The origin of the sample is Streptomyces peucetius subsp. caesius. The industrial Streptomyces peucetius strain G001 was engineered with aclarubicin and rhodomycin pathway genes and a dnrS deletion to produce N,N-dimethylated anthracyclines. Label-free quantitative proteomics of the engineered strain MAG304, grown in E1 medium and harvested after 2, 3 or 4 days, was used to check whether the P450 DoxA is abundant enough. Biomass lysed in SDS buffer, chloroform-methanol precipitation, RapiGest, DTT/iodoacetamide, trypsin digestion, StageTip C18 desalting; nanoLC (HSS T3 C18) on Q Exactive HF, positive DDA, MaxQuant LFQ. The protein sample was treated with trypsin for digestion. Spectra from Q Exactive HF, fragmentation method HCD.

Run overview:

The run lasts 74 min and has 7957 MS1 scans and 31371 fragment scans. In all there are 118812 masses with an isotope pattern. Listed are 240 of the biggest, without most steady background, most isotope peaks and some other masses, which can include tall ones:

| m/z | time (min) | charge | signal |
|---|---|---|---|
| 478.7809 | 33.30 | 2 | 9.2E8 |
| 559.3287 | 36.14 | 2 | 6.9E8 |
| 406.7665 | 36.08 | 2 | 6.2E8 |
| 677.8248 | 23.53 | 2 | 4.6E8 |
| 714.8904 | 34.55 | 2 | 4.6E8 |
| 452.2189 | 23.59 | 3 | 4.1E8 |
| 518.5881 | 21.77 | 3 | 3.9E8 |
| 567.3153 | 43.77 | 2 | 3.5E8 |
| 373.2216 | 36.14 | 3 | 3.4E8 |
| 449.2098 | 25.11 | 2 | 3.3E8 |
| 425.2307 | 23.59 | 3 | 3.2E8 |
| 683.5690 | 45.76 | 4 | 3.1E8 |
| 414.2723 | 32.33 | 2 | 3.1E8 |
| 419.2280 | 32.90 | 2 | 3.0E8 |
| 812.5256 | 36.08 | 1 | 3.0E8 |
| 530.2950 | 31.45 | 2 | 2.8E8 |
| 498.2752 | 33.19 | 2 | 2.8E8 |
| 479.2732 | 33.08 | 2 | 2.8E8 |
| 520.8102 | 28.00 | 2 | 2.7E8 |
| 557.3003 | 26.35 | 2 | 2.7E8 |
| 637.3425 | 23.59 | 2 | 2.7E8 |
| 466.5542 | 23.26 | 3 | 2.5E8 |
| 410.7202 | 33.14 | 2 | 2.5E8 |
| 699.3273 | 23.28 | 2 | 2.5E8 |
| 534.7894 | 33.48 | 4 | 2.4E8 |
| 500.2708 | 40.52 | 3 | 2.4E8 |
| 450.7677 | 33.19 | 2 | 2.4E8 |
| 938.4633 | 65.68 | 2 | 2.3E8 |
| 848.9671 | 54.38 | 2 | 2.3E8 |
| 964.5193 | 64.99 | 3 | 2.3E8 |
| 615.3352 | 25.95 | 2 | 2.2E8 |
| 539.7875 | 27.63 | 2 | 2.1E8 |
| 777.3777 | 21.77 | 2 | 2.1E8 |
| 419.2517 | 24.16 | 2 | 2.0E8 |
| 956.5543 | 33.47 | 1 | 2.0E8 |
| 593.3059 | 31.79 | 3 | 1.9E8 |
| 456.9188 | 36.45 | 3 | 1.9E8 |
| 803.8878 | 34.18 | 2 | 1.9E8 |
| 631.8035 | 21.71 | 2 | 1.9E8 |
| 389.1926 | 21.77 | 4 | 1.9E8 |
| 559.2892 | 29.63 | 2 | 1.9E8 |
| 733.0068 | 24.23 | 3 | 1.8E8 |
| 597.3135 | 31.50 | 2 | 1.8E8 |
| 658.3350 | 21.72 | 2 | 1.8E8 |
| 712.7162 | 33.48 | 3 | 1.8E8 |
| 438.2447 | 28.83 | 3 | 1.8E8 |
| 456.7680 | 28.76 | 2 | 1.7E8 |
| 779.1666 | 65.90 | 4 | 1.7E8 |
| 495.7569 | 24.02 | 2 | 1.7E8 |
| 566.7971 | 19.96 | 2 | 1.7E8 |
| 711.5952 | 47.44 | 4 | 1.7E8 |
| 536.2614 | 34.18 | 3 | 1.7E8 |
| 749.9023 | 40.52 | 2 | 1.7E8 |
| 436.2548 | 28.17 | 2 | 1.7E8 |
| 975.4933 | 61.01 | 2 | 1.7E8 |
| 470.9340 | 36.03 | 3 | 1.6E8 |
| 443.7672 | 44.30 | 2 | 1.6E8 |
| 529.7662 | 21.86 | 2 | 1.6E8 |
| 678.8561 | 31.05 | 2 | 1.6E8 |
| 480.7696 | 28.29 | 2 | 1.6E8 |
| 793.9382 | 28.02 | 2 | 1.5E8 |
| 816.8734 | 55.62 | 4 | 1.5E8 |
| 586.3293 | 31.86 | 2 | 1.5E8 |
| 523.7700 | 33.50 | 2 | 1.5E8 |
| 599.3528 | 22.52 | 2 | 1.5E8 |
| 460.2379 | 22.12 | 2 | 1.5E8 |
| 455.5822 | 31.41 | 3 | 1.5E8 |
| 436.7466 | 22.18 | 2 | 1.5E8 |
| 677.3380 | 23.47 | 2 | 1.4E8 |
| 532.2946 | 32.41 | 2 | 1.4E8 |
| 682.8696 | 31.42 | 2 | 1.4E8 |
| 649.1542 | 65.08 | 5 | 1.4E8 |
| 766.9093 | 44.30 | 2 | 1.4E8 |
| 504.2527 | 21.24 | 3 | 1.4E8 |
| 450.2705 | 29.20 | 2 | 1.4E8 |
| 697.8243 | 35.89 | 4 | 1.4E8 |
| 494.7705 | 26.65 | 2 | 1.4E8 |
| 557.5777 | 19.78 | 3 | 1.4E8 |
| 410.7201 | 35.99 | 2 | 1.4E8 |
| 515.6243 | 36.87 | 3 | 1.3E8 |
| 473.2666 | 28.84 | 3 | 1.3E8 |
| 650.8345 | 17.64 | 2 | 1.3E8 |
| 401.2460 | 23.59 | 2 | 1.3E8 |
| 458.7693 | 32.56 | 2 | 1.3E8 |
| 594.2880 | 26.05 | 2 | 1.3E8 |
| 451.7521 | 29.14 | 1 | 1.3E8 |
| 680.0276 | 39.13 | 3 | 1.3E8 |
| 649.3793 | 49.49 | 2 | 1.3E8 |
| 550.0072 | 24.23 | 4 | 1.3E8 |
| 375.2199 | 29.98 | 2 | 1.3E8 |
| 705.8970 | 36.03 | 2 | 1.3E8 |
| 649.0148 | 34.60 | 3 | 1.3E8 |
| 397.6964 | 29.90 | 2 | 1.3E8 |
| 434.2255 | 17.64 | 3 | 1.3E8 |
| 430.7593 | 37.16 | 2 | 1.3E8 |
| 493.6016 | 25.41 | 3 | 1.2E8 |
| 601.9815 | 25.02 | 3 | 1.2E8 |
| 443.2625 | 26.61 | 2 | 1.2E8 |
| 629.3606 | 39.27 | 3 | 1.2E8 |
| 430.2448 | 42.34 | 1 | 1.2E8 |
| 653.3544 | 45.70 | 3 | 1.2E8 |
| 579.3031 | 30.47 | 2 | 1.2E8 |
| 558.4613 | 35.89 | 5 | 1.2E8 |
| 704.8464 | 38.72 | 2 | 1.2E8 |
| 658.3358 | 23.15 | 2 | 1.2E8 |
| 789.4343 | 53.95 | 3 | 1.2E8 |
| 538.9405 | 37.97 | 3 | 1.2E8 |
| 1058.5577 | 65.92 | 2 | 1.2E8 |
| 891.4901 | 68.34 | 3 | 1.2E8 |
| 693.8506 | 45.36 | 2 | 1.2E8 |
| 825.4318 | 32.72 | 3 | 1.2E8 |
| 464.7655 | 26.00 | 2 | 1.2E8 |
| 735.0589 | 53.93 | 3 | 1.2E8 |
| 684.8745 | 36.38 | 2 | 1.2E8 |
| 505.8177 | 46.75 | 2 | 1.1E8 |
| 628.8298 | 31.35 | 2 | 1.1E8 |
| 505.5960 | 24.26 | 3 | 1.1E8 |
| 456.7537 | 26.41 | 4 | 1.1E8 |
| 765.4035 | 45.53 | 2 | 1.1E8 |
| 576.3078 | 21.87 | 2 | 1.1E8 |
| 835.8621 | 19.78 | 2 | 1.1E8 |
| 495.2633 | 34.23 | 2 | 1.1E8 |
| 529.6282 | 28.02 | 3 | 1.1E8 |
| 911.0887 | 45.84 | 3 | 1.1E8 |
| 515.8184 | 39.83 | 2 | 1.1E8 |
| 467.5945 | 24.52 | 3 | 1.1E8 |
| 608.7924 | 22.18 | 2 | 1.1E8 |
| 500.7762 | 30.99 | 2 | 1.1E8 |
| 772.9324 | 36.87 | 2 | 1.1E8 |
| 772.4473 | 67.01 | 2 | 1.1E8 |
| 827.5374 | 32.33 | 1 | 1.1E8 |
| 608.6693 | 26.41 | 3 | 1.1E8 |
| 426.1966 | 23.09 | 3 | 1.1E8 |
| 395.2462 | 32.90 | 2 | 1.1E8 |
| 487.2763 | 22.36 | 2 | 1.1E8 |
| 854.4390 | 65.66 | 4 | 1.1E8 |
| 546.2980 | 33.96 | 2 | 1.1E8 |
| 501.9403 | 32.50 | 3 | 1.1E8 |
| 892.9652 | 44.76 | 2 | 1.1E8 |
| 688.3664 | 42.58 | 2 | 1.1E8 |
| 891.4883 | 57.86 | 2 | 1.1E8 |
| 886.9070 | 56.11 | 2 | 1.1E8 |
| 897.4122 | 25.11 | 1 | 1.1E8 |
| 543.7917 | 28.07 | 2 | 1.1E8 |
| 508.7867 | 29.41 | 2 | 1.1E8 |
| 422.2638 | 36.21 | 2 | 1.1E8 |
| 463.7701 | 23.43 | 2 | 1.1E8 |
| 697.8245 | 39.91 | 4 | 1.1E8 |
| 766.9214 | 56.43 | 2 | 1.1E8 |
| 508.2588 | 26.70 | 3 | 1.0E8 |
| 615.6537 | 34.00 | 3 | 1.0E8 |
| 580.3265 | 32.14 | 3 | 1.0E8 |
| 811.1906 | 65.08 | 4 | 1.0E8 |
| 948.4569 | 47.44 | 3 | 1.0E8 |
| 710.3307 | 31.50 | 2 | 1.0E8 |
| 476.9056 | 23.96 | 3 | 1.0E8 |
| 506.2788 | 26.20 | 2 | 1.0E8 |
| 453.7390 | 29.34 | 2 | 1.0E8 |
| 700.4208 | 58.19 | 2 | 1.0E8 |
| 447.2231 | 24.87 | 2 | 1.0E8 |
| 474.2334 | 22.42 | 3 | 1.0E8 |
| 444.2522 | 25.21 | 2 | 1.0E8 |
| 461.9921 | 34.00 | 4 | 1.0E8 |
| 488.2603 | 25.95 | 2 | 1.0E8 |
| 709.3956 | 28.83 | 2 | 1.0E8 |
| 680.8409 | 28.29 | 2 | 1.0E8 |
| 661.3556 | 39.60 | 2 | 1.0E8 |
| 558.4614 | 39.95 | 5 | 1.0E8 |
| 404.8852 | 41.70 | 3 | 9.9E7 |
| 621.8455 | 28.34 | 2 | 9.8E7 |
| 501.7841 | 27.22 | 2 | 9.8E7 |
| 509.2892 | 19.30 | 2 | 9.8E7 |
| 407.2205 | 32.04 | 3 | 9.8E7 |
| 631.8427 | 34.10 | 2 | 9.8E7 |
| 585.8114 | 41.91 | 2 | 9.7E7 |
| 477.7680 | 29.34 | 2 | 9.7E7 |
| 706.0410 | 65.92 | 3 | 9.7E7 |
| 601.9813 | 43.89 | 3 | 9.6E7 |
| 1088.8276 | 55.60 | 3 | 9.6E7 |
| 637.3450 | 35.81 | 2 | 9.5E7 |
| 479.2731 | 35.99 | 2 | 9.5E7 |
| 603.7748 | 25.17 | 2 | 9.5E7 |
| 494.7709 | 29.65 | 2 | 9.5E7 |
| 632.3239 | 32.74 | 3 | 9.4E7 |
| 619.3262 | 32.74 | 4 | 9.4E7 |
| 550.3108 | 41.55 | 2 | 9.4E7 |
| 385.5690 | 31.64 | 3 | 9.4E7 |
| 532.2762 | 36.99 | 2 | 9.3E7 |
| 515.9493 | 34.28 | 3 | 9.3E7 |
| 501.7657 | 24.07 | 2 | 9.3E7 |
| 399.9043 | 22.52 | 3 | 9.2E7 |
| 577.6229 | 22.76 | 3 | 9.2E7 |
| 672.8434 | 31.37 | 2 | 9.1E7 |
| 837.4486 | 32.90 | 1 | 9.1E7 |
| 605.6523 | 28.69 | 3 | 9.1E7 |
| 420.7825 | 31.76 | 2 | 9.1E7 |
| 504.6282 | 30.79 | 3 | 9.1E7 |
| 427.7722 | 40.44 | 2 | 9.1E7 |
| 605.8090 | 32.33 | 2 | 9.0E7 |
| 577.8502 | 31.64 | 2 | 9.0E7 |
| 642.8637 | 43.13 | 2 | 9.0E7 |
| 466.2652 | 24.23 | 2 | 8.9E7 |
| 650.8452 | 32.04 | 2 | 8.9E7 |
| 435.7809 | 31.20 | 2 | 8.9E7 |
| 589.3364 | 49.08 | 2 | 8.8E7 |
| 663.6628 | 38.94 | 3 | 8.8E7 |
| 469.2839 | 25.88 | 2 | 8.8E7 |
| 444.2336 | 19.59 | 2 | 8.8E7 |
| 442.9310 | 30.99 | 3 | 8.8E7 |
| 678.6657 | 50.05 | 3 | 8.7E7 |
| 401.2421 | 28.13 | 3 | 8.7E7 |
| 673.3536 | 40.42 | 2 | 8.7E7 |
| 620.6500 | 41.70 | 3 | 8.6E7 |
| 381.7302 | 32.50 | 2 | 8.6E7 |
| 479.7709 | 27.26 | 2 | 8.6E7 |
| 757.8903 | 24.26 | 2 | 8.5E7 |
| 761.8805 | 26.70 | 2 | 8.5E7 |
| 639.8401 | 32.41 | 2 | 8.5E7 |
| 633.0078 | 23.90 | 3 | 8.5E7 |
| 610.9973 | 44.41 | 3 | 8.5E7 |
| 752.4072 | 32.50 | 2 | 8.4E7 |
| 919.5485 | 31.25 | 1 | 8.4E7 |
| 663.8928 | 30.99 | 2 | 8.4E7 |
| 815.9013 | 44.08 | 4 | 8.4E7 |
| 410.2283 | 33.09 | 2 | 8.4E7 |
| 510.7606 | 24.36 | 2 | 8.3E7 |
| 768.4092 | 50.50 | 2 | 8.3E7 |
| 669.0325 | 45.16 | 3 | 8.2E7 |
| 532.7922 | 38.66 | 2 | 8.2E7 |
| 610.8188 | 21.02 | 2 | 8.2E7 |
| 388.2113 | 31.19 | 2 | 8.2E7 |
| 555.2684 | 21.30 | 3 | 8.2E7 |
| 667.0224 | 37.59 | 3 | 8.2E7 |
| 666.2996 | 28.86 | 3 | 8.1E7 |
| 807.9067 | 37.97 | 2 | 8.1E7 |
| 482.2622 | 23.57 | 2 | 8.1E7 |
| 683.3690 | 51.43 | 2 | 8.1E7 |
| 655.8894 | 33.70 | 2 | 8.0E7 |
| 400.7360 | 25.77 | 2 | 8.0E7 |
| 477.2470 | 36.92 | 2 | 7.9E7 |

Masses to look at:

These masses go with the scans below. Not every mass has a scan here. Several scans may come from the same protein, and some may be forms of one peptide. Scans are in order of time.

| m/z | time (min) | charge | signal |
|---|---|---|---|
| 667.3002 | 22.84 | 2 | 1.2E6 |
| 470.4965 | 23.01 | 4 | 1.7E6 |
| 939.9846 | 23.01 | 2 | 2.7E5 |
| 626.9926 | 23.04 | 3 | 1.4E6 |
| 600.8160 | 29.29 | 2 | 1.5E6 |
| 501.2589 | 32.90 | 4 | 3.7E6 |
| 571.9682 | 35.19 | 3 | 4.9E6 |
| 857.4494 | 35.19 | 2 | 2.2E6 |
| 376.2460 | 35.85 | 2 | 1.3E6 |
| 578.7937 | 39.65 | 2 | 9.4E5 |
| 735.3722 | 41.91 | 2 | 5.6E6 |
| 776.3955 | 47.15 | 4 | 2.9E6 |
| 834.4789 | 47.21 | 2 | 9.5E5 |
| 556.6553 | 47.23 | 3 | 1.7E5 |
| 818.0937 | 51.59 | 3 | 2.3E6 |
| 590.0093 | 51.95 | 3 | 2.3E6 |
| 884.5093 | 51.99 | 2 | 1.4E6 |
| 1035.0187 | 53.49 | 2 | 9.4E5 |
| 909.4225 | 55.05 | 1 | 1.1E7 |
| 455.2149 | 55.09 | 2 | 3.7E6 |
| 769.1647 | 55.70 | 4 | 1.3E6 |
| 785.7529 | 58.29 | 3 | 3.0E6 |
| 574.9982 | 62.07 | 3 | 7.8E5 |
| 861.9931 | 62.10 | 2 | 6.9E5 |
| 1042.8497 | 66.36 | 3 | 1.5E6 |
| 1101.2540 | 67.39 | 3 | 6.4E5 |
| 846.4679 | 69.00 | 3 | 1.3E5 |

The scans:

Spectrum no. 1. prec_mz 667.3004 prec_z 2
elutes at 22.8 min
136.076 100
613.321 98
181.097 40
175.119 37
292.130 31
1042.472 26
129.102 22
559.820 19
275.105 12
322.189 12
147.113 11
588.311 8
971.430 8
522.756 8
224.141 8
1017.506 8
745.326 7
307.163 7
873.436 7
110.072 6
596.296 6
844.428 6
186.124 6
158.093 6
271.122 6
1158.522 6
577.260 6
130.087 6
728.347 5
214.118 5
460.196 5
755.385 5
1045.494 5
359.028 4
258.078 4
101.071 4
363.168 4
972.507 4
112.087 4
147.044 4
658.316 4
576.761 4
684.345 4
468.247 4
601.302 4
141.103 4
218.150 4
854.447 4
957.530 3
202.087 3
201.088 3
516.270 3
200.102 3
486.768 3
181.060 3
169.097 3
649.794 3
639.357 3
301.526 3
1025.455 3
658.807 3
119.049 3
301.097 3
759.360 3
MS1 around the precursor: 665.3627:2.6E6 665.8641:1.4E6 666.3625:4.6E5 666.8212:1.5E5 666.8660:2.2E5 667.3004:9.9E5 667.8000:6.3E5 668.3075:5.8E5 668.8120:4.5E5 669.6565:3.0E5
Marked peaks: no ion series assigned
Likeliest peptide: unassigned

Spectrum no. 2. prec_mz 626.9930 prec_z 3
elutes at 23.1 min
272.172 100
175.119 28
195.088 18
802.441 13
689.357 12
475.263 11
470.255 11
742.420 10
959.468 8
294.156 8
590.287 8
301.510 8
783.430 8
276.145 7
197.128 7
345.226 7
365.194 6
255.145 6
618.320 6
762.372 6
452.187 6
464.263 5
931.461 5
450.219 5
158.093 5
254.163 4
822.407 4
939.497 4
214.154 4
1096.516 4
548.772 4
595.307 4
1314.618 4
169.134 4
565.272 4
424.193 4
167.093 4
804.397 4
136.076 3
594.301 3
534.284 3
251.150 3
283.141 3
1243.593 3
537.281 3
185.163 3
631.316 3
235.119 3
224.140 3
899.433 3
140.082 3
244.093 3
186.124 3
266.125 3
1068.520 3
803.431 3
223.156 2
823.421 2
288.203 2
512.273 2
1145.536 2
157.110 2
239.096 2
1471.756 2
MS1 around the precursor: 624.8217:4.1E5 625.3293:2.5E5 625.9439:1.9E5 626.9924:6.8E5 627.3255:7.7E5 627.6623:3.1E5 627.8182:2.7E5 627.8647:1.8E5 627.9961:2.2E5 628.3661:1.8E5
Marked peaks:
157.110,y1-H2O
158.093,y1-NH3
167.093,a2
169.134,int(PV-CO)
175.119,y1
195.088,b2
197.128,int(PV)
235.119,int(HP)
254.163,y2-H2O
255.145,y2-NH3
272.172,y2
276.145,b3-H2O
294.156,b3
365.194,b4
464.263,b5
512.273,int(PVVTD)
548.772,b11^2+
783.430,y7
804.397,b16^2+
822.407,b9
959.468,b10
1096.516,b11
Likeliest peptide: HGVAVAETGHHPVVTDPR
ID confidence: 99%

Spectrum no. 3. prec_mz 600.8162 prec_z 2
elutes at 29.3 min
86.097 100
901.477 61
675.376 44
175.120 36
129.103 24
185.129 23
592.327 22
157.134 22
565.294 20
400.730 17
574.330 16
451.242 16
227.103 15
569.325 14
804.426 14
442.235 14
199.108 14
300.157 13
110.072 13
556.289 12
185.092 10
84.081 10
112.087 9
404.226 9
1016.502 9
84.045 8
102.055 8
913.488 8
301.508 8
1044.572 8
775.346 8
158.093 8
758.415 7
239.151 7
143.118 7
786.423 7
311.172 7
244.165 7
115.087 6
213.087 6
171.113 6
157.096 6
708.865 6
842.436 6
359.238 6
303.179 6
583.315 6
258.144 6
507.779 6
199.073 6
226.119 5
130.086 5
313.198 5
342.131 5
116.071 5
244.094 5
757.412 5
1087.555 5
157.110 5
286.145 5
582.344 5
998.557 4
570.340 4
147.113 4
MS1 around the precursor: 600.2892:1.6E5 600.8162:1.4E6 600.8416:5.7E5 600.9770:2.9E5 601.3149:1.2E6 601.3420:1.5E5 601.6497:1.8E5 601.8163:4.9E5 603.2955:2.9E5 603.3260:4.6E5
Marked peaks:
84.045,E-H2O immonium
86.097,L/I immonium
102.055,E immonium
112.087,R-NH3 immonium
143.118,int(GL-CO)
157.110,y1-H2O
157.134,a2
158.093,y1-NH3
171.113,int(GL)
175.120,y1
185.092,int(DP-CO)
185.129,b2
199.108,int(PE-CO)
213.087,int(DP)
227.103,int(PE)
300.157,b3
303.179,y2
342.131,int(DPE)
404.226,y3
442.235,y8-H2O^2+
451.242,y8^2+
574.330,y5
675.376,y6
804.426,y7
901.477,y8
1016.502,y9
Likeliest peptide: IADPETGLTQR
ID confidence: 99%
Source protein: Glycosyltransferase (OGH68_32820, A0ABY6IFG9)

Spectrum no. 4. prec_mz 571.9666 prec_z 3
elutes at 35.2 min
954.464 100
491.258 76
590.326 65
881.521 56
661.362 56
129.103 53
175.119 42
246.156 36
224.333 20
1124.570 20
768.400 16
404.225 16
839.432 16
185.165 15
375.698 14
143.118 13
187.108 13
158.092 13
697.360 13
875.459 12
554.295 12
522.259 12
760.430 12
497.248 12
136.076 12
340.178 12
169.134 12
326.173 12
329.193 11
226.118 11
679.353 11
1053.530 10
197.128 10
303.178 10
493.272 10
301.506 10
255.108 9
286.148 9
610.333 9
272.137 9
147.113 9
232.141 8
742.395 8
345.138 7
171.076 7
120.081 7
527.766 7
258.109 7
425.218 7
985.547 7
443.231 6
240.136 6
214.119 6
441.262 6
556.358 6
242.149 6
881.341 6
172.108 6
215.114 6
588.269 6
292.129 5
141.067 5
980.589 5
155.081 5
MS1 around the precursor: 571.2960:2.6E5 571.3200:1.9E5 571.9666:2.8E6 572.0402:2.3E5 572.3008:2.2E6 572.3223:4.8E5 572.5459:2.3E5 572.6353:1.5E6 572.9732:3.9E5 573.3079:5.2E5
Marked peaks:
158.092,y1-NH3
175.119,y1
187.108,int(VS)
215.114,y2-NH3
226.118,int(PQ)
232.141,y2
242.149,int(QL)
255.108,b2-NH3
258.109,int(AAD)
272.137,b2
286.148,y3-NH3
303.178,y3
340.178,b6-H2O^2+
345.138,int(SAAD)
375.698,b7-H2O^2+
404.225,y4
491.258,y5
497.248,b4
590.326,y6
610.333,b5
661.362,y7
679.353,b6-H2O
697.360,b6
760.430,y8
768.400,b7
839.432,b8
875.459,y9
954.464,b9
1053.530,b10
1124.570,b11
Likeliest peptide: DRPQLSAADVAVSTAGR
ID confidence: 99%

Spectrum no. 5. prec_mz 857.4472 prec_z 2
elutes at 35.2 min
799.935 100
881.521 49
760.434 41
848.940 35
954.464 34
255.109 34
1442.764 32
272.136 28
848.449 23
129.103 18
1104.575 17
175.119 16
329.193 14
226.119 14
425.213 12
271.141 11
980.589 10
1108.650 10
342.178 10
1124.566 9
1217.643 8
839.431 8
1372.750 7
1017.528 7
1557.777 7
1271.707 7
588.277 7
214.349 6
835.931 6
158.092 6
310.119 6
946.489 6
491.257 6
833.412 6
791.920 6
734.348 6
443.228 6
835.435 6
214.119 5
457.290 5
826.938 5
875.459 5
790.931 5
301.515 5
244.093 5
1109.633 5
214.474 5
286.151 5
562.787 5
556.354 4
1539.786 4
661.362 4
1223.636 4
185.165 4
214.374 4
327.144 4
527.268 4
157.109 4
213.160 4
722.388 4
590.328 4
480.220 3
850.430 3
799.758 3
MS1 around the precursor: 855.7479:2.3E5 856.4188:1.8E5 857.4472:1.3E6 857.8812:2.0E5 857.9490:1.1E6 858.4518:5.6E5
The same neutral mass as scan 4, at another charge and at about the same time. Shared peaks include scan 4's b9, b11, y1, y5, y6, y7, y8 and y9.
Marked peaks:
157.109,y1-H2O
158.092,y1-NH3
175.119,y1
226.119,int(PQ)
255.109,b2-NH3
272.136,b2
286.151,y3-NH3
480.220,b4-NH3
491.257,y5
527.268,b10^2+
562.787,b11^2+
590.328,y6
661.362,y7
760.434,y8
790.931,y16-H2O^2+
799.935,y16^2+
839.431,b8
848.449,p-H2O^2+
848.940,p-NH3^2+
875.459,y9
946.489,y10
954.464,b9
1017.528,y11
1104.575,y12
1124.566,b11
1217.643,y13
1223.636,b12
1442.764,y15
1539.786,b16
Likeliest peptide: DRPQLSAADVAVSTAGR
ID confidence: 99%

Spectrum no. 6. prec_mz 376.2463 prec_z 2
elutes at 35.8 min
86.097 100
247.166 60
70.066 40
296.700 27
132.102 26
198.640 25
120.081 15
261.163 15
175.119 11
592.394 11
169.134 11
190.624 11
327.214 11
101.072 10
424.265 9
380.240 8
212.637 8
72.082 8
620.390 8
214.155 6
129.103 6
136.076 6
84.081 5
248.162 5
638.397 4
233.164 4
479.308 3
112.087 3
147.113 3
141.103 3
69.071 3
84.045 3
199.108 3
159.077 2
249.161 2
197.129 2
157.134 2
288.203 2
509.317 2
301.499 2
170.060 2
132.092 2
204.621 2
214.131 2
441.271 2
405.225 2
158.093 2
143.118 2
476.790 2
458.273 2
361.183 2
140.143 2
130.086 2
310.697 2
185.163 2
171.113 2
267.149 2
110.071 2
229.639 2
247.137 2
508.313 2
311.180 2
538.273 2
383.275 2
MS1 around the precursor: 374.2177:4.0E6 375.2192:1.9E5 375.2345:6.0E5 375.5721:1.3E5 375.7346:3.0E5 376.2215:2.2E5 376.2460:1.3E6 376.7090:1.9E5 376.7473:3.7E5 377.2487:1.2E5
Marked peaks:
70.066,P immonium
72.082,V immonium
86.097,L/I immonium
112.087,R-NH3 immonium
132.102,y1
143.118,a2
169.134,int(PV-CO)
171.113,b2
197.129,int(PV)
212.637,b4^2+
214.131,int(GR)
261.163,b5^2+
310.697,b6^2+
311.180,int(GRP)
327.214,b3
424.265,b4
592.394,a6
620.390,b6
638.397,y6
Likeliest peptide: LGRPPVI
ID confidence: 60%
Source protein: Glycosyltransferase (OGH68_32820, A0ABY6IFG9), if the peptide is right

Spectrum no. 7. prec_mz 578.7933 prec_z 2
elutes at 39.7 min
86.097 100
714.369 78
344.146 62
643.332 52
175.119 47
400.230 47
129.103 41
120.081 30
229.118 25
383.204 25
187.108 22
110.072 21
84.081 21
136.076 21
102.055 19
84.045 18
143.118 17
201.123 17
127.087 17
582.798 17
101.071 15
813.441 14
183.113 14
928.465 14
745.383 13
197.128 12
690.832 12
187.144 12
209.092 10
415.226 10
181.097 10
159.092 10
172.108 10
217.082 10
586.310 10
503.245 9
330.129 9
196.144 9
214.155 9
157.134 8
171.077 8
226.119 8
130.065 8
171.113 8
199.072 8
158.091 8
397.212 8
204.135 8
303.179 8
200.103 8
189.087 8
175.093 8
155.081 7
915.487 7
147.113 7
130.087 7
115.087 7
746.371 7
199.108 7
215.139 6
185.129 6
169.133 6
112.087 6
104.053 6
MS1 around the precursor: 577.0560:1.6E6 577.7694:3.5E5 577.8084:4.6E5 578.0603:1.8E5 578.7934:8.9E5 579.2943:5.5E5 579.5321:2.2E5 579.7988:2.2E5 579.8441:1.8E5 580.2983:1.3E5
Marked peaks:
86.097,L/I immonium
112.087,R-NH3 immonium
127.087,int(PG-CO)
143.118,int(VA-CO)
155.081,int(PG)
158.091,y1-NH3
159.092,W immonium
171.113,int(VA)
175.119,y1
201.123,a2
226.119,int(PGA)
229.118,b2
303.179,y3
330.129,int(DDV)
344.146,b3
383.204,y4-NH3
400.230,y4
586.310,y5
643.332,y6
714.369,y7
813.441,y8
928.465,y9
Likeliest peptide: LDDVAGWPGAR
ID confidence: 99%
Source protein: Cobalamin biosynthesis protein CobD (cobD, A0ABY6I3H4)

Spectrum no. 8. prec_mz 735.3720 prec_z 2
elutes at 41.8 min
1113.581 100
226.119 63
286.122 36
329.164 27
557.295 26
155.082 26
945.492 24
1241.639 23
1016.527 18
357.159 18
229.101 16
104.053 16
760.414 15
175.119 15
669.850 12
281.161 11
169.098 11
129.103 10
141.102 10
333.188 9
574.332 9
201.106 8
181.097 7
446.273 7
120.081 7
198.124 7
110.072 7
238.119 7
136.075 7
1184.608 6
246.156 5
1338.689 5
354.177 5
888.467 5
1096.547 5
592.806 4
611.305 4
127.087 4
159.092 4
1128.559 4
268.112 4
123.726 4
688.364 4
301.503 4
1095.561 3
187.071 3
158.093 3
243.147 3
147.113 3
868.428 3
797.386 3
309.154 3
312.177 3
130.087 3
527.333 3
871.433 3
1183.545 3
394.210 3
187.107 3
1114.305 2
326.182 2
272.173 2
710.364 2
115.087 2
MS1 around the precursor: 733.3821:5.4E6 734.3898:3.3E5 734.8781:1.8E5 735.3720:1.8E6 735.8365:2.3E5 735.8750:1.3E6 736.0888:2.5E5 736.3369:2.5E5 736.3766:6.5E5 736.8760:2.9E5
Marked peaks:
104.053,M immonium
127.087,int(PG-CO)
141.102,int(AP-CO)
155.082,int(PG)
158.093,y1-NH3
159.092,W immonium
169.098,int(AP)
175.119,y1
201.106,a2
226.119,int(PGA)
229.101,b2
246.156,y2
268.112,b3-H2O
286.122,b3
329.164,a4
333.188,y3
354.177,int(PAGQ)
357.159,b4
394.210,int(PGAPA)
446.273,y4
557.295,y10^2+
574.332,y5
669.850,y13^2+
760.414,y6
888.467,y7
945.492,y8
1016.527,y9
1095.561,y10-H2O
1096.547,y10-NH3
1113.581,y10
1184.608,y11
1241.639,y12
1338.689,y13
Likeliest peptide: MPGAPAGQWQLSAR
ID confidence: 99%

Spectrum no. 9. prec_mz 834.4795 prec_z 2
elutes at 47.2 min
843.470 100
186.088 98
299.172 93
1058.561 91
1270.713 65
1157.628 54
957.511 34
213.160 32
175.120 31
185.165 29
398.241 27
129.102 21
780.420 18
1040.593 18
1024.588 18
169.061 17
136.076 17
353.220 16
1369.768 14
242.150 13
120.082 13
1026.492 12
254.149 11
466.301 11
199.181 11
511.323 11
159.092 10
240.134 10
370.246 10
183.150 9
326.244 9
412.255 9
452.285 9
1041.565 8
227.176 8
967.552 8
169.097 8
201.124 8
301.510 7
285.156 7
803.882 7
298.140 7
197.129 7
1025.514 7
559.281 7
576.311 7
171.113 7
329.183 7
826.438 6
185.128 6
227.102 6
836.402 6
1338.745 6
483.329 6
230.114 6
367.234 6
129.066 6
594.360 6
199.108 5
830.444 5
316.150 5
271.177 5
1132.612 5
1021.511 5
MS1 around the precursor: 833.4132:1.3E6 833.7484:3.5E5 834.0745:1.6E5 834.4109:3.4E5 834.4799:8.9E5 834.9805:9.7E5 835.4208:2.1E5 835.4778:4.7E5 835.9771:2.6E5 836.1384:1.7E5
Marked peaks:
169.061,b2-NH3
171.113,int(GL)
175.120,y1
185.165,int(LV-CO)
186.088,b2
201.124,int(VT)
213.160,int(LV)
242.150,int(QL)
271.177,a3
285.156,int(GLN)
299.172,b3
326.244,int(LVL)
329.183,int(LNT)
370.246,a4
398.241,b4
483.329,a5
511.323,b5
559.281,y5-NH3
576.311,y5
826.438,y8-NH3
843.470,y8
957.511,y9
1058.561,y10
1157.628,y11
1270.713,y12
Likeliest peptide: GQLVLVTNPGLNTSVR
ID confidence: 99%

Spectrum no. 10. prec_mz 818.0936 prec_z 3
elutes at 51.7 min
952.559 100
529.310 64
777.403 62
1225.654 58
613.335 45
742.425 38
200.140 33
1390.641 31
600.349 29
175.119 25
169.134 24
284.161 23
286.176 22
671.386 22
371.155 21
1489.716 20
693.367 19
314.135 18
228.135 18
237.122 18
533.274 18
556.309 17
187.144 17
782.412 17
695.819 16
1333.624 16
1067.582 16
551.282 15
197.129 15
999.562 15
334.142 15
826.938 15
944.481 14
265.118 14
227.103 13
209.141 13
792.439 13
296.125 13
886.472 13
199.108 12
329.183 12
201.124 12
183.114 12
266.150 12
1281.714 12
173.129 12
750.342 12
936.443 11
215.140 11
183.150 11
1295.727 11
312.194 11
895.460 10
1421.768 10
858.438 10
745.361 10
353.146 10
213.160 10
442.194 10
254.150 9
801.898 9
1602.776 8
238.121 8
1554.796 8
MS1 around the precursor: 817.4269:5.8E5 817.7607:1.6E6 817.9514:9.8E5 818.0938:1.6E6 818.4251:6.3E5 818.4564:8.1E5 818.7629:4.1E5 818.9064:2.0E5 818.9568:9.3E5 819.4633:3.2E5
Marked peaks:
173.129,a2
183.114,b2-H2O
201.124,b2
284.161,b3-H2O
695.819,y12^2+
745.361,y13^2+
750.342,y6
801.898,y14^2+
858.438,y15^2+
936.443,y8
944.481,y17^2+
1333.624,y11
1390.641,y12
1489.716,y13
1602.776,y14
Likeliest peptide: ISTYVTALIVGPYHSVHSSYEK isolated at M+1
ID confidence: 90%

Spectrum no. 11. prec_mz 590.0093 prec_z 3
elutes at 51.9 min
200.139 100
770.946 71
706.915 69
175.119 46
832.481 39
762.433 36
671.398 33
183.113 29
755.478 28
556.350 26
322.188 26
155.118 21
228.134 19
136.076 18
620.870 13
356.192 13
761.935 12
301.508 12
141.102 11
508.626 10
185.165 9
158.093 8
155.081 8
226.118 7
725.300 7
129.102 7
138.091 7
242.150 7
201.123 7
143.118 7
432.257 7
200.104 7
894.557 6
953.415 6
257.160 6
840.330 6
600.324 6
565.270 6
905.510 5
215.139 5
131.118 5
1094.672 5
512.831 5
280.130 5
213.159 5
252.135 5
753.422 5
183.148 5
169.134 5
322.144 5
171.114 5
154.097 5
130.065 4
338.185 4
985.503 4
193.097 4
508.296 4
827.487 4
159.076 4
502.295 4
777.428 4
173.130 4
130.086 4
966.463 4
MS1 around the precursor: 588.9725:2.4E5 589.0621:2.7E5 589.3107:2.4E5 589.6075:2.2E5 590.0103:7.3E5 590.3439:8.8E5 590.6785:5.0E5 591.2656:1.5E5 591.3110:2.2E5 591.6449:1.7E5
Marked peaks:
143.118,int(AV-CO)
158.093,y1-NH3
159.076,int(SA)
171.114,int(AV)
173.130,int(SL-CO)
175.119,y1
183.113,int(SL-H2O)
200.104,int(QA)
200.139,a2
201.123,int(SL)
228.134,b2
242.150,int(LQ)
257.160,y2-NH3
338.185,b3-H2O
356.192,b3
432.257,y4
512.831,y9^2+
556.350,y10^2+
620.870,y11^2+
671.398,y12^2+
706.915,y13^2+
755.478,y7
761.935,y14-H2O^2+
762.433,y14-NH3^2+
770.946,y14^2+
827.487,y15^2+
894.557,y8-NH3
1094.672,y10-NH3
Likeliest peptide: NLQATESLRPLLSAVR
ID confidence: 99%

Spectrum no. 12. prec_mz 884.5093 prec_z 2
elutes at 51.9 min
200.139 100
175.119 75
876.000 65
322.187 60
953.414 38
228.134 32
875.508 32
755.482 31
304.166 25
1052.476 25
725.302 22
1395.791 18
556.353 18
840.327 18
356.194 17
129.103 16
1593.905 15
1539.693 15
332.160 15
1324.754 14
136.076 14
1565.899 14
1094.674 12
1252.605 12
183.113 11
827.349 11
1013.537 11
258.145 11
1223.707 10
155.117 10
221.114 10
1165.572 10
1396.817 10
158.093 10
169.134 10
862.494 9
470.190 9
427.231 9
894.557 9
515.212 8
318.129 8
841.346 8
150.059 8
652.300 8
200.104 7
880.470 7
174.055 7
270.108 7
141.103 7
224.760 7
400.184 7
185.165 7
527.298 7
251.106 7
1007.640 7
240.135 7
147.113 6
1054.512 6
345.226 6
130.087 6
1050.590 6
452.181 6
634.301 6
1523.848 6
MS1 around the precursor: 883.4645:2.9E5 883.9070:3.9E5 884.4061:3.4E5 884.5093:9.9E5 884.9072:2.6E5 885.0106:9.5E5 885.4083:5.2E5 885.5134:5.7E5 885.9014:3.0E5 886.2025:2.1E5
Same neutral mass as scan 11, at another charge and at about the same time. Shared peaks include scan 11's b2, b3, y1, y7 and y10^2+.
Marked peaks:
158.093,y1-NH3
175.119,y1
200.104,int(QA)
200.139,a2
228.134,b2
240.135,int(SAV-H2O)
258.145,int(SAV)
318.129,int(TES)
345.226,y3
356.194,b3
427.231,b4
556.353,y10^2+
755.482,y7
875.508,p-H2O^2+
876.000,p-NH3^2+
894.557,y8-NH3
1007.640,y9-NH3
1013.537,b9
1094.674,y10-NH3
1223.707,y11-NH3
1324.754,y12-NH3
1395.791,y13-NH3
1523.848,y14-NH3
1565.899,a15
1593.905,b15
Likeliest peptide: NLQATESLRPLLSAVR
ID confidence: 90%

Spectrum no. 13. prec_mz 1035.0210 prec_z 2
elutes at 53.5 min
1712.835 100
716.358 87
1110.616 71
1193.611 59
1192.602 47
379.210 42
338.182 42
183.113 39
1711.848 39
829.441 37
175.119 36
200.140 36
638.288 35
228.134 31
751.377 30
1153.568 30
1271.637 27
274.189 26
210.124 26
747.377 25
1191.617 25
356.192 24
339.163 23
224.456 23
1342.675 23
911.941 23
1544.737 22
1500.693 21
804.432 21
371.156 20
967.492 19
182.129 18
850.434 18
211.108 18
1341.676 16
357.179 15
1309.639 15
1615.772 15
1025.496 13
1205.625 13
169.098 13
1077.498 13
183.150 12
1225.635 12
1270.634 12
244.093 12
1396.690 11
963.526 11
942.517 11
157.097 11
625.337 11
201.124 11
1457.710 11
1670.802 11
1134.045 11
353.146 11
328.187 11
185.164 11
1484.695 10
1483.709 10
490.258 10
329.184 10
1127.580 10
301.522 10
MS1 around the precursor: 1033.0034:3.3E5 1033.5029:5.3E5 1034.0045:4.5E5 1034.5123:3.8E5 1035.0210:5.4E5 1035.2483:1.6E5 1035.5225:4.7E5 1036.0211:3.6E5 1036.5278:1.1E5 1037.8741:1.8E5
Marked peaks:
175.119,y1
185.164,a2
244.093,int(DAG)
328.187,b3
357.179,int(DAGL)
490.258,y4
716.358,y6
829.441,y7
942.517,y8
1110.616,y10
1225.635,y11
1500.693,y13
1670.802,y15
Likeliest peptide: IVDAGLDC(+57.02)DPALLPEEVSR
ID confidence: 99%

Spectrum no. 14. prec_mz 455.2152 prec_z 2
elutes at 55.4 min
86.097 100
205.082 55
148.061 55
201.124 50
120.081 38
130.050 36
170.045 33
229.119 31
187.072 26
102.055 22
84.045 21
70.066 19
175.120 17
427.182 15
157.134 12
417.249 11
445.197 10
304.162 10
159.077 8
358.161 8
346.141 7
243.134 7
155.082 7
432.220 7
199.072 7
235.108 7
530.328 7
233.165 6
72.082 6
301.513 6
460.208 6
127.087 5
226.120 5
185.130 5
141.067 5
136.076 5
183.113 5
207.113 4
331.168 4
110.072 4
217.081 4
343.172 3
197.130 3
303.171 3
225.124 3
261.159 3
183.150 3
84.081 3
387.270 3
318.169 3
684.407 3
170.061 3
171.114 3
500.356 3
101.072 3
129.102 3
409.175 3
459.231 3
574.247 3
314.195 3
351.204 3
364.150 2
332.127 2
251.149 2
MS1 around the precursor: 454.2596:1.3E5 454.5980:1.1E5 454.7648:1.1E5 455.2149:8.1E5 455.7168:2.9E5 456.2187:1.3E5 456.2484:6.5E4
Marked peaks:
84.045,E-H2O immonium
86.097,L/I immonium
102.055,E immonium
120.081,F immonium
130.050,y1-H2O
148.061,y1
171.114,int(IG)
187.072,y2-H2O
199.072,int(ES-H2O)
201.124,a2
205.082,y2
207.113,int(SF-CO)
217.081,int(ES)
225.124,int(LE-H2O)
229.119,b2
233.165,int(FI-CO)
235.108,int(SF)
243.134,int(LE)
261.159,int(FI)
318.169,y3
346.141,int(ESF-H2O)
358.161,b3
364.150,int(ESF)
427.182,b4-H2O
445.197,b4
574.247,b5-H2O
Likeliest peptide: DLESFIGE
ID confidence: 99%

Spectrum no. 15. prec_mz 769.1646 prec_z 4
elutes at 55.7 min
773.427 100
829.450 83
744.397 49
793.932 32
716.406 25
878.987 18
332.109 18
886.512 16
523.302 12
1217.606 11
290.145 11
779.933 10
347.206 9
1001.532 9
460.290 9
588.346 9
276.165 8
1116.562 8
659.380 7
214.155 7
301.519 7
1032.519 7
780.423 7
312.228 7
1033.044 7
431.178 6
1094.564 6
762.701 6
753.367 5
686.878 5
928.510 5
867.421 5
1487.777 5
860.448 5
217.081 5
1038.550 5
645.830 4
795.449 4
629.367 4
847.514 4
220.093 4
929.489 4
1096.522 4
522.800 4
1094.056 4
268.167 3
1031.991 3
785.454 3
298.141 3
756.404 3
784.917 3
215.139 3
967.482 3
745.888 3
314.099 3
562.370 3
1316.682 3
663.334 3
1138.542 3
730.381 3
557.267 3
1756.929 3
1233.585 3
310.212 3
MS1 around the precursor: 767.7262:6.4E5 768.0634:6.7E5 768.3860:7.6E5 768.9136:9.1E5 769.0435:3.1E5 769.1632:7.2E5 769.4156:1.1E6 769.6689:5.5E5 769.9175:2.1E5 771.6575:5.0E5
Marked peaks:
217.081,int(TD)
276.165,y2
298.141,int(PEA)
312.228,b3
314.099,int(TDD-H2O)
332.109,int(TDD)
347.206,y3
431.178,int(VTDD)
460.290,y4
562.370,b5
588.346,y5
629.367,b11^2+
659.380,y6
686.878,b12^2+
716.406,y7
744.397,b13^2+
756.404,y8-NH3
773.427,y8
784.917,b14-H2O^2+
793.932,b14^2+
829.450,b15^2+
847.514,b7
878.987,b16^2+
886.512,y9
928.510,b17^2+
1001.532,y10
1094.056,b20^2+
1094.564,b20^2+ M+1
1116.562,y11
1217.606,y12
1316.682,y13
1487.777,b13
Likeliest peptide: VVLLHERPEAIDDVAVVTDDIGGAQLATR isolated at M+1
ID confidence: 99%

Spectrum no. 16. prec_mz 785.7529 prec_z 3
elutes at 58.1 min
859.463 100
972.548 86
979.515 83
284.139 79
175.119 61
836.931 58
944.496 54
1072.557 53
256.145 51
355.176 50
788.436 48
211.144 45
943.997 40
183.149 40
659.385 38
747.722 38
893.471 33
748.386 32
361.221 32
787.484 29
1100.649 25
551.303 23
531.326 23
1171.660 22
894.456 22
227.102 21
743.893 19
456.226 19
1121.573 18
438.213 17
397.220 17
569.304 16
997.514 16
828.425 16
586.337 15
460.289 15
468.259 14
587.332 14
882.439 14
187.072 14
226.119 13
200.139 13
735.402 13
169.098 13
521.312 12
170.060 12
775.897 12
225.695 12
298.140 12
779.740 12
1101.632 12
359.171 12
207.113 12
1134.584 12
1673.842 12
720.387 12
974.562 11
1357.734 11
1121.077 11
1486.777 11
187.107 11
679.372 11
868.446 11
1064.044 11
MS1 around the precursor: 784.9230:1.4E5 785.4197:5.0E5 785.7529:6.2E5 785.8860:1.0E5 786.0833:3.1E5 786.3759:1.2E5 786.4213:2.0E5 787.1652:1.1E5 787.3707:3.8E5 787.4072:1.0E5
Marked peaks:
169.098,int(VS-H2O)
175.119,y1
183.149,a2
187.072,int(GE)
187.107,int(VS)
200.139,int(AK)
211.144,b2
256.145,int(PW-CO)
284.139,int(PW)
355.176,int(PWA)
359.171,int(WAT)
361.221,y3
397.220,b3
456.226,int(PWAT)
460.289,y4
468.259,b4
531.326,y5
551.303,b5-H2O
569.304,b5
586.337,y11^2+
659.385,y6
679.372,y13^2+
743.893,y14^2+
747.722,y21^3+
748.386,b14^2+
779.740,p-NH3^3+
788.436,y7
828.425,y16-NH3^2+
836.931,y16^2+
859.463,y8
868.446,b8
893.471,y17^2+
943.997,y18^2+
944.496,y18^2+ M+1
972.548,y9
979.515,y19^2+
997.514,b9
1064.044,y20-NH3^2+
1072.557,y20^2+
1100.649,y10
1121.077,y21^2+
1121.573,y21^2+ M+1
1171.660,y11
1357.734,y13
1486.777,y14
Likeliest peptide: IPWATLGEEGEAKLAEQAVSVR isolated at M+1
ID confidence: 99%

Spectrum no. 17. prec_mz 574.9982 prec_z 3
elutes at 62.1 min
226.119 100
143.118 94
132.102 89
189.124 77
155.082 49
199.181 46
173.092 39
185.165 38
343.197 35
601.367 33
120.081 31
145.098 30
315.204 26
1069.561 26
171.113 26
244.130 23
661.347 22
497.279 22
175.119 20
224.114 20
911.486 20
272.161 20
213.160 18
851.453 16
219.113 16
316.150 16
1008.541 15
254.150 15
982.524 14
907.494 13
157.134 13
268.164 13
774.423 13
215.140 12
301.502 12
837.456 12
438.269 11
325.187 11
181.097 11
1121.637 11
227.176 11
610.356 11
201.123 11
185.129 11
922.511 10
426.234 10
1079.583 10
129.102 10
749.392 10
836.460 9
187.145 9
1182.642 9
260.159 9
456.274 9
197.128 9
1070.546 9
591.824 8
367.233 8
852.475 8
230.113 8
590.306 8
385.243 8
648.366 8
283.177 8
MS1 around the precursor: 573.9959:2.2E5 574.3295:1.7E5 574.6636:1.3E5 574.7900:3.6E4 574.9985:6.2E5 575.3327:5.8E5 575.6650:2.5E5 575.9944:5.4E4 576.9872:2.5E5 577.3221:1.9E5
Marked peaks:
132.102,y1
145.098,a2
155.082,b2-H2O
171.113,y2-H2O
173.092,b2
189.124,y2
226.119,b3-H2O
230.113,int(SAA)
244.130,b3
254.150,int(TAV-H2O)
260.159,y3
272.161,int(TAV)
315.204,a4
316.150,int(DLS)
325.187,b4-H2O
343.197,b4
385.243,int(TAVL)
438.269,b5-H2O
456.274,b5
610.356,b7-H2O
982.524,y10
1121.637,b11
Likeliest peptide: ATAVLTAIKHDLSAAAGL
ID confidence: 99%

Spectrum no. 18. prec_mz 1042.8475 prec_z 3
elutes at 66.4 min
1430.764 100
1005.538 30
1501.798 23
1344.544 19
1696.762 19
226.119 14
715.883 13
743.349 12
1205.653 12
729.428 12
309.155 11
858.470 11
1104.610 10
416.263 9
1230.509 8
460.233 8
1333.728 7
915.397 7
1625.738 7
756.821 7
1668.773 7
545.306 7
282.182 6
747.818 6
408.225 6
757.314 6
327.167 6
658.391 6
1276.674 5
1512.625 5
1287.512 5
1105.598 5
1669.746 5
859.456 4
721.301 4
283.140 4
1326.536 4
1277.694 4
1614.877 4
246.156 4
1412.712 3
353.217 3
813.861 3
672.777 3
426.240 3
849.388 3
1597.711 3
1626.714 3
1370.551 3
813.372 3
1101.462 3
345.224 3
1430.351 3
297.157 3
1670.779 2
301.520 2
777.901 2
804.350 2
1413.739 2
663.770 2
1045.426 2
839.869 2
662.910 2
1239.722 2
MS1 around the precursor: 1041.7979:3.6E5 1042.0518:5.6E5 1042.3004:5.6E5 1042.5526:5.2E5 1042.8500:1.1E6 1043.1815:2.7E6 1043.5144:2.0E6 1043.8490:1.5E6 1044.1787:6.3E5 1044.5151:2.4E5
Marked peaks:
226.119,int(GPA)
246.156,y2
282.182,int(PAL)
283.140,int(GGPA)
297.157,int(APGA)
327.167,int(PGAT)
345.224,y3
353.217,int(PALA)
416.263,y4
460.233,b4
545.306,y5
658.391,y6
663.770,b14-H2O^2+
672.777,b14^2+
715.883,y14^2+
721.301,b15^2+
729.428,y7
743.349,b7
747.818,b16-H2O^2+
756.821,b16^2+
804.350,b17-H2O^2+
813.372,b17^2+
839.869,b18-H2O^2+
858.470,y8
915.397,b9
1005.538,y9
1101.462,b11
1104.610,y10
1205.653,y11
1230.509,b12
1276.674,y12
1287.512,b13
1326.536,b14-H2O
1333.728,y13
1344.544,b14
1413.739,y14-NH3
1430.764,y14
1501.798,y15
1512.625,b16
1614.877,y16
1625.738,b17
1668.773,a18
1696.762,b18
Likeliest peptide: TAMRPADGDEGEGGPALAPGATVFEAIEAVAR
ID confidence: 99%

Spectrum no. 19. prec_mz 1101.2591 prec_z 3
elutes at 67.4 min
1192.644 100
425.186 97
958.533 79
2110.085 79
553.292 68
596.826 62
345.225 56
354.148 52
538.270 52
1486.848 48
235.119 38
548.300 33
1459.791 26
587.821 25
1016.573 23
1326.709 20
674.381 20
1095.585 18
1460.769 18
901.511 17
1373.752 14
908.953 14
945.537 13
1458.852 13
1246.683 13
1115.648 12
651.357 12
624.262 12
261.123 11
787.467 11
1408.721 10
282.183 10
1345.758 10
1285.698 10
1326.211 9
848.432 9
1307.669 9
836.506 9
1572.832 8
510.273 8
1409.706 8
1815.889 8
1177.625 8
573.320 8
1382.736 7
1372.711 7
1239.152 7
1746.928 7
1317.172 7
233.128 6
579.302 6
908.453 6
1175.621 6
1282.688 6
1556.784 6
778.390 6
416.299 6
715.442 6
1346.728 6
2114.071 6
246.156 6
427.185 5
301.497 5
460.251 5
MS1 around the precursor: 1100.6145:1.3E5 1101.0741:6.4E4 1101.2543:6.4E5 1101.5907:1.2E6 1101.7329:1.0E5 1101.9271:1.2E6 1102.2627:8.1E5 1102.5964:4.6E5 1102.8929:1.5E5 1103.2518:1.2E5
Marked peaks:
233.128,int(PY-CO)
235.119,int(PH)
246.156,y2
261.123,int(PY)
282.183,int(LPA)
345.225,y3
354.148,b3
425.186,b4
460.251,y4
510.273,a5
538.270,b5
548.300,y10^2+
587.821,y11-H2O^2+
596.826,y11^2+
624.262,int(PYFTD)
651.357,b6
674.381,y6
778.390,y14^2+
787.467,y7
901.511,y8
908.453,y16^2+
958.533,y9
1095.585,y10
1175.621,y11-NH3
1177.625,b11
1192.644,y11
1239.152,y22^2+
1282.688,y23^2+
1307.669,y12
1326.211,y24^2+
1326.709,y24^2+ M+1
1345.758,a13
1373.752,b13
1382.736,y25^2+
1408.721,y13
1458.852,a14
1486.848,b14
1815.889,y16
2110.085,b19
Likeliest peptide: C(+39.99)LPALLSSPVRPVIPYFTDPHGNLTLDVAR
ID confidence: 70%

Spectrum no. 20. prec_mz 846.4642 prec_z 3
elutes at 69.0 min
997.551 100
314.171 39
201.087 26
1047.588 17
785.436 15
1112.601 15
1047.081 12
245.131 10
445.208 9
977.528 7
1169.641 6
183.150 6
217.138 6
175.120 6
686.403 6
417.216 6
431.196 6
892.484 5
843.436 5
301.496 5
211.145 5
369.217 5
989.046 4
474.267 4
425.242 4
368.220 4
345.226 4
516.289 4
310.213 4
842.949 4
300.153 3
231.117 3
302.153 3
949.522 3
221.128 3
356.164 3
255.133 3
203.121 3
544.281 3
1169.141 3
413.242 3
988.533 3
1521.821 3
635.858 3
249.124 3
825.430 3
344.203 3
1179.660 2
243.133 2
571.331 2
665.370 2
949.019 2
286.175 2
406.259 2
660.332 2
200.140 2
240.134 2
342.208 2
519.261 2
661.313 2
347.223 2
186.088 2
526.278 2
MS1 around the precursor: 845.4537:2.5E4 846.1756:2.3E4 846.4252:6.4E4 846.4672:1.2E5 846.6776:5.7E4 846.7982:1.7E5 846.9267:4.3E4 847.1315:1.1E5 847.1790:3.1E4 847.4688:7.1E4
Marked peaks:
175.120,y1
183.150,int(PL-CO)
201.087,b2
203.121,int(MV-CO)
211.145,int(PL)
217.138,int(IM-CO)
231.117,int(MV)
243.133,int(EI)
245.131,int(IM)
286.175,a3
300.153,int(AVE)
302.153,y5^2+
310.213,int(VPL)
314.171,b3
344.203,int(IMV)
345.226,y3
417.216,a4
425.242,int(PLVD)
445.208,b4
474.267,y4
516.289,a5
526.278,b5-H2O
544.281,b5
571.331,y10^2+
635.858,y11^2+
660.332,y6
785.436,y14^2+
842.949,y15^2+
892.484,y16^2+
949.019,y17^2+
949.522,y17^2+ M+1
988.533,y18-H2O^2+
989.046,y18-NH3^2+
997.551,y18^2+
1047.081,y19^2+
1047.588,y19^2+ M+1
1112.601,y20^2+
1169.141,y21^2+
1169.641,y21^2+ M+1
Likeliest peptide: AEIMVPLVDAVEELRLVGEEVAR
ID confidence: 99%

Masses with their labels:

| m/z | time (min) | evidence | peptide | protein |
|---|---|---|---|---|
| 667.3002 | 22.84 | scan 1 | unknown | - |
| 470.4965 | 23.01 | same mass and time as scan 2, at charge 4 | HGVAVAETGHHPVVTDPR | - |
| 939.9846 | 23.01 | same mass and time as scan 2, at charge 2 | HGVAVAETGHHPVVTDPR | - |
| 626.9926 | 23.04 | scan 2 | HGVAVAETGHHPVVTDPR | - |
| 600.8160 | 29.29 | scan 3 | IADPETGLTQR | Glycosyltransferase (A0ABY6IFG9) |
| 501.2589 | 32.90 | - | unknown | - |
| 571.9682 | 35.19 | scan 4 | DRPQLSAADVAVSTAGR | - |
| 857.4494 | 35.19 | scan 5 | DRPQLSAADVAVSTAGR | - |
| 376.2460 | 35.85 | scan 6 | LGRPPVI (uncertain) | Glycosyltransferase (A0ABY6IFG9), if the peptide is right |
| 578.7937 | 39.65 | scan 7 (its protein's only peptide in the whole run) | LDDVAGWPGAR | cobD (rests on one peptide) |
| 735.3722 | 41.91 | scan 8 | MPGAPAGQWQLSAR | - |
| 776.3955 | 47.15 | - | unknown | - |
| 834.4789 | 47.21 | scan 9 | GQLVLVTNPGLNTSVR | - |
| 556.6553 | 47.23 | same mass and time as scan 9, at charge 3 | GQLVLVTNPGLNTSVR | - |
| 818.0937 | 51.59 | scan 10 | ISTYVTALIVGPYHSVHSSYEK isolated at M+1 | - |
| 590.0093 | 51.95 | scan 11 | NLQATESLRPLLSAVR | - |
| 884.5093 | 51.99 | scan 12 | NLQATESLRPLLSAVR | - |
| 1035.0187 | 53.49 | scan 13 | IVDAGLDC(+57.02)DPALLPEEVSR | - |
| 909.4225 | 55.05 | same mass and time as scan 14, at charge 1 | DLESFIGE | - |
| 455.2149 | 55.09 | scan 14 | DLESFIGE | - |
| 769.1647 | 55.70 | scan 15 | VVLLHERPEAIDDVAVVTDDIGGAQLATR isolated at M+1 | - |
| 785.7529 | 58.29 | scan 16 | IPWATLGEEGEAKLAEQAVSVR isolated at M+1 | - |
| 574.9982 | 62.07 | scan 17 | ATAVLTAIKHDLSAAAGL | - |
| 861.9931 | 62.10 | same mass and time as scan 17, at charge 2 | ATAVLTAIKHDLSAAAGL | - |
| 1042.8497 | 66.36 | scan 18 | TAMRPADGDEGEGGPALAPGATVFEAIEAVAR | - |
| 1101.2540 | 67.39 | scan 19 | C(+39.99)LPALLSSPVRPVIPYFTDPHGNLTLDVAR (uncertain) | - |
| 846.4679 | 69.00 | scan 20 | AEIMVPLVDAVEELRLVGEEVAR | - |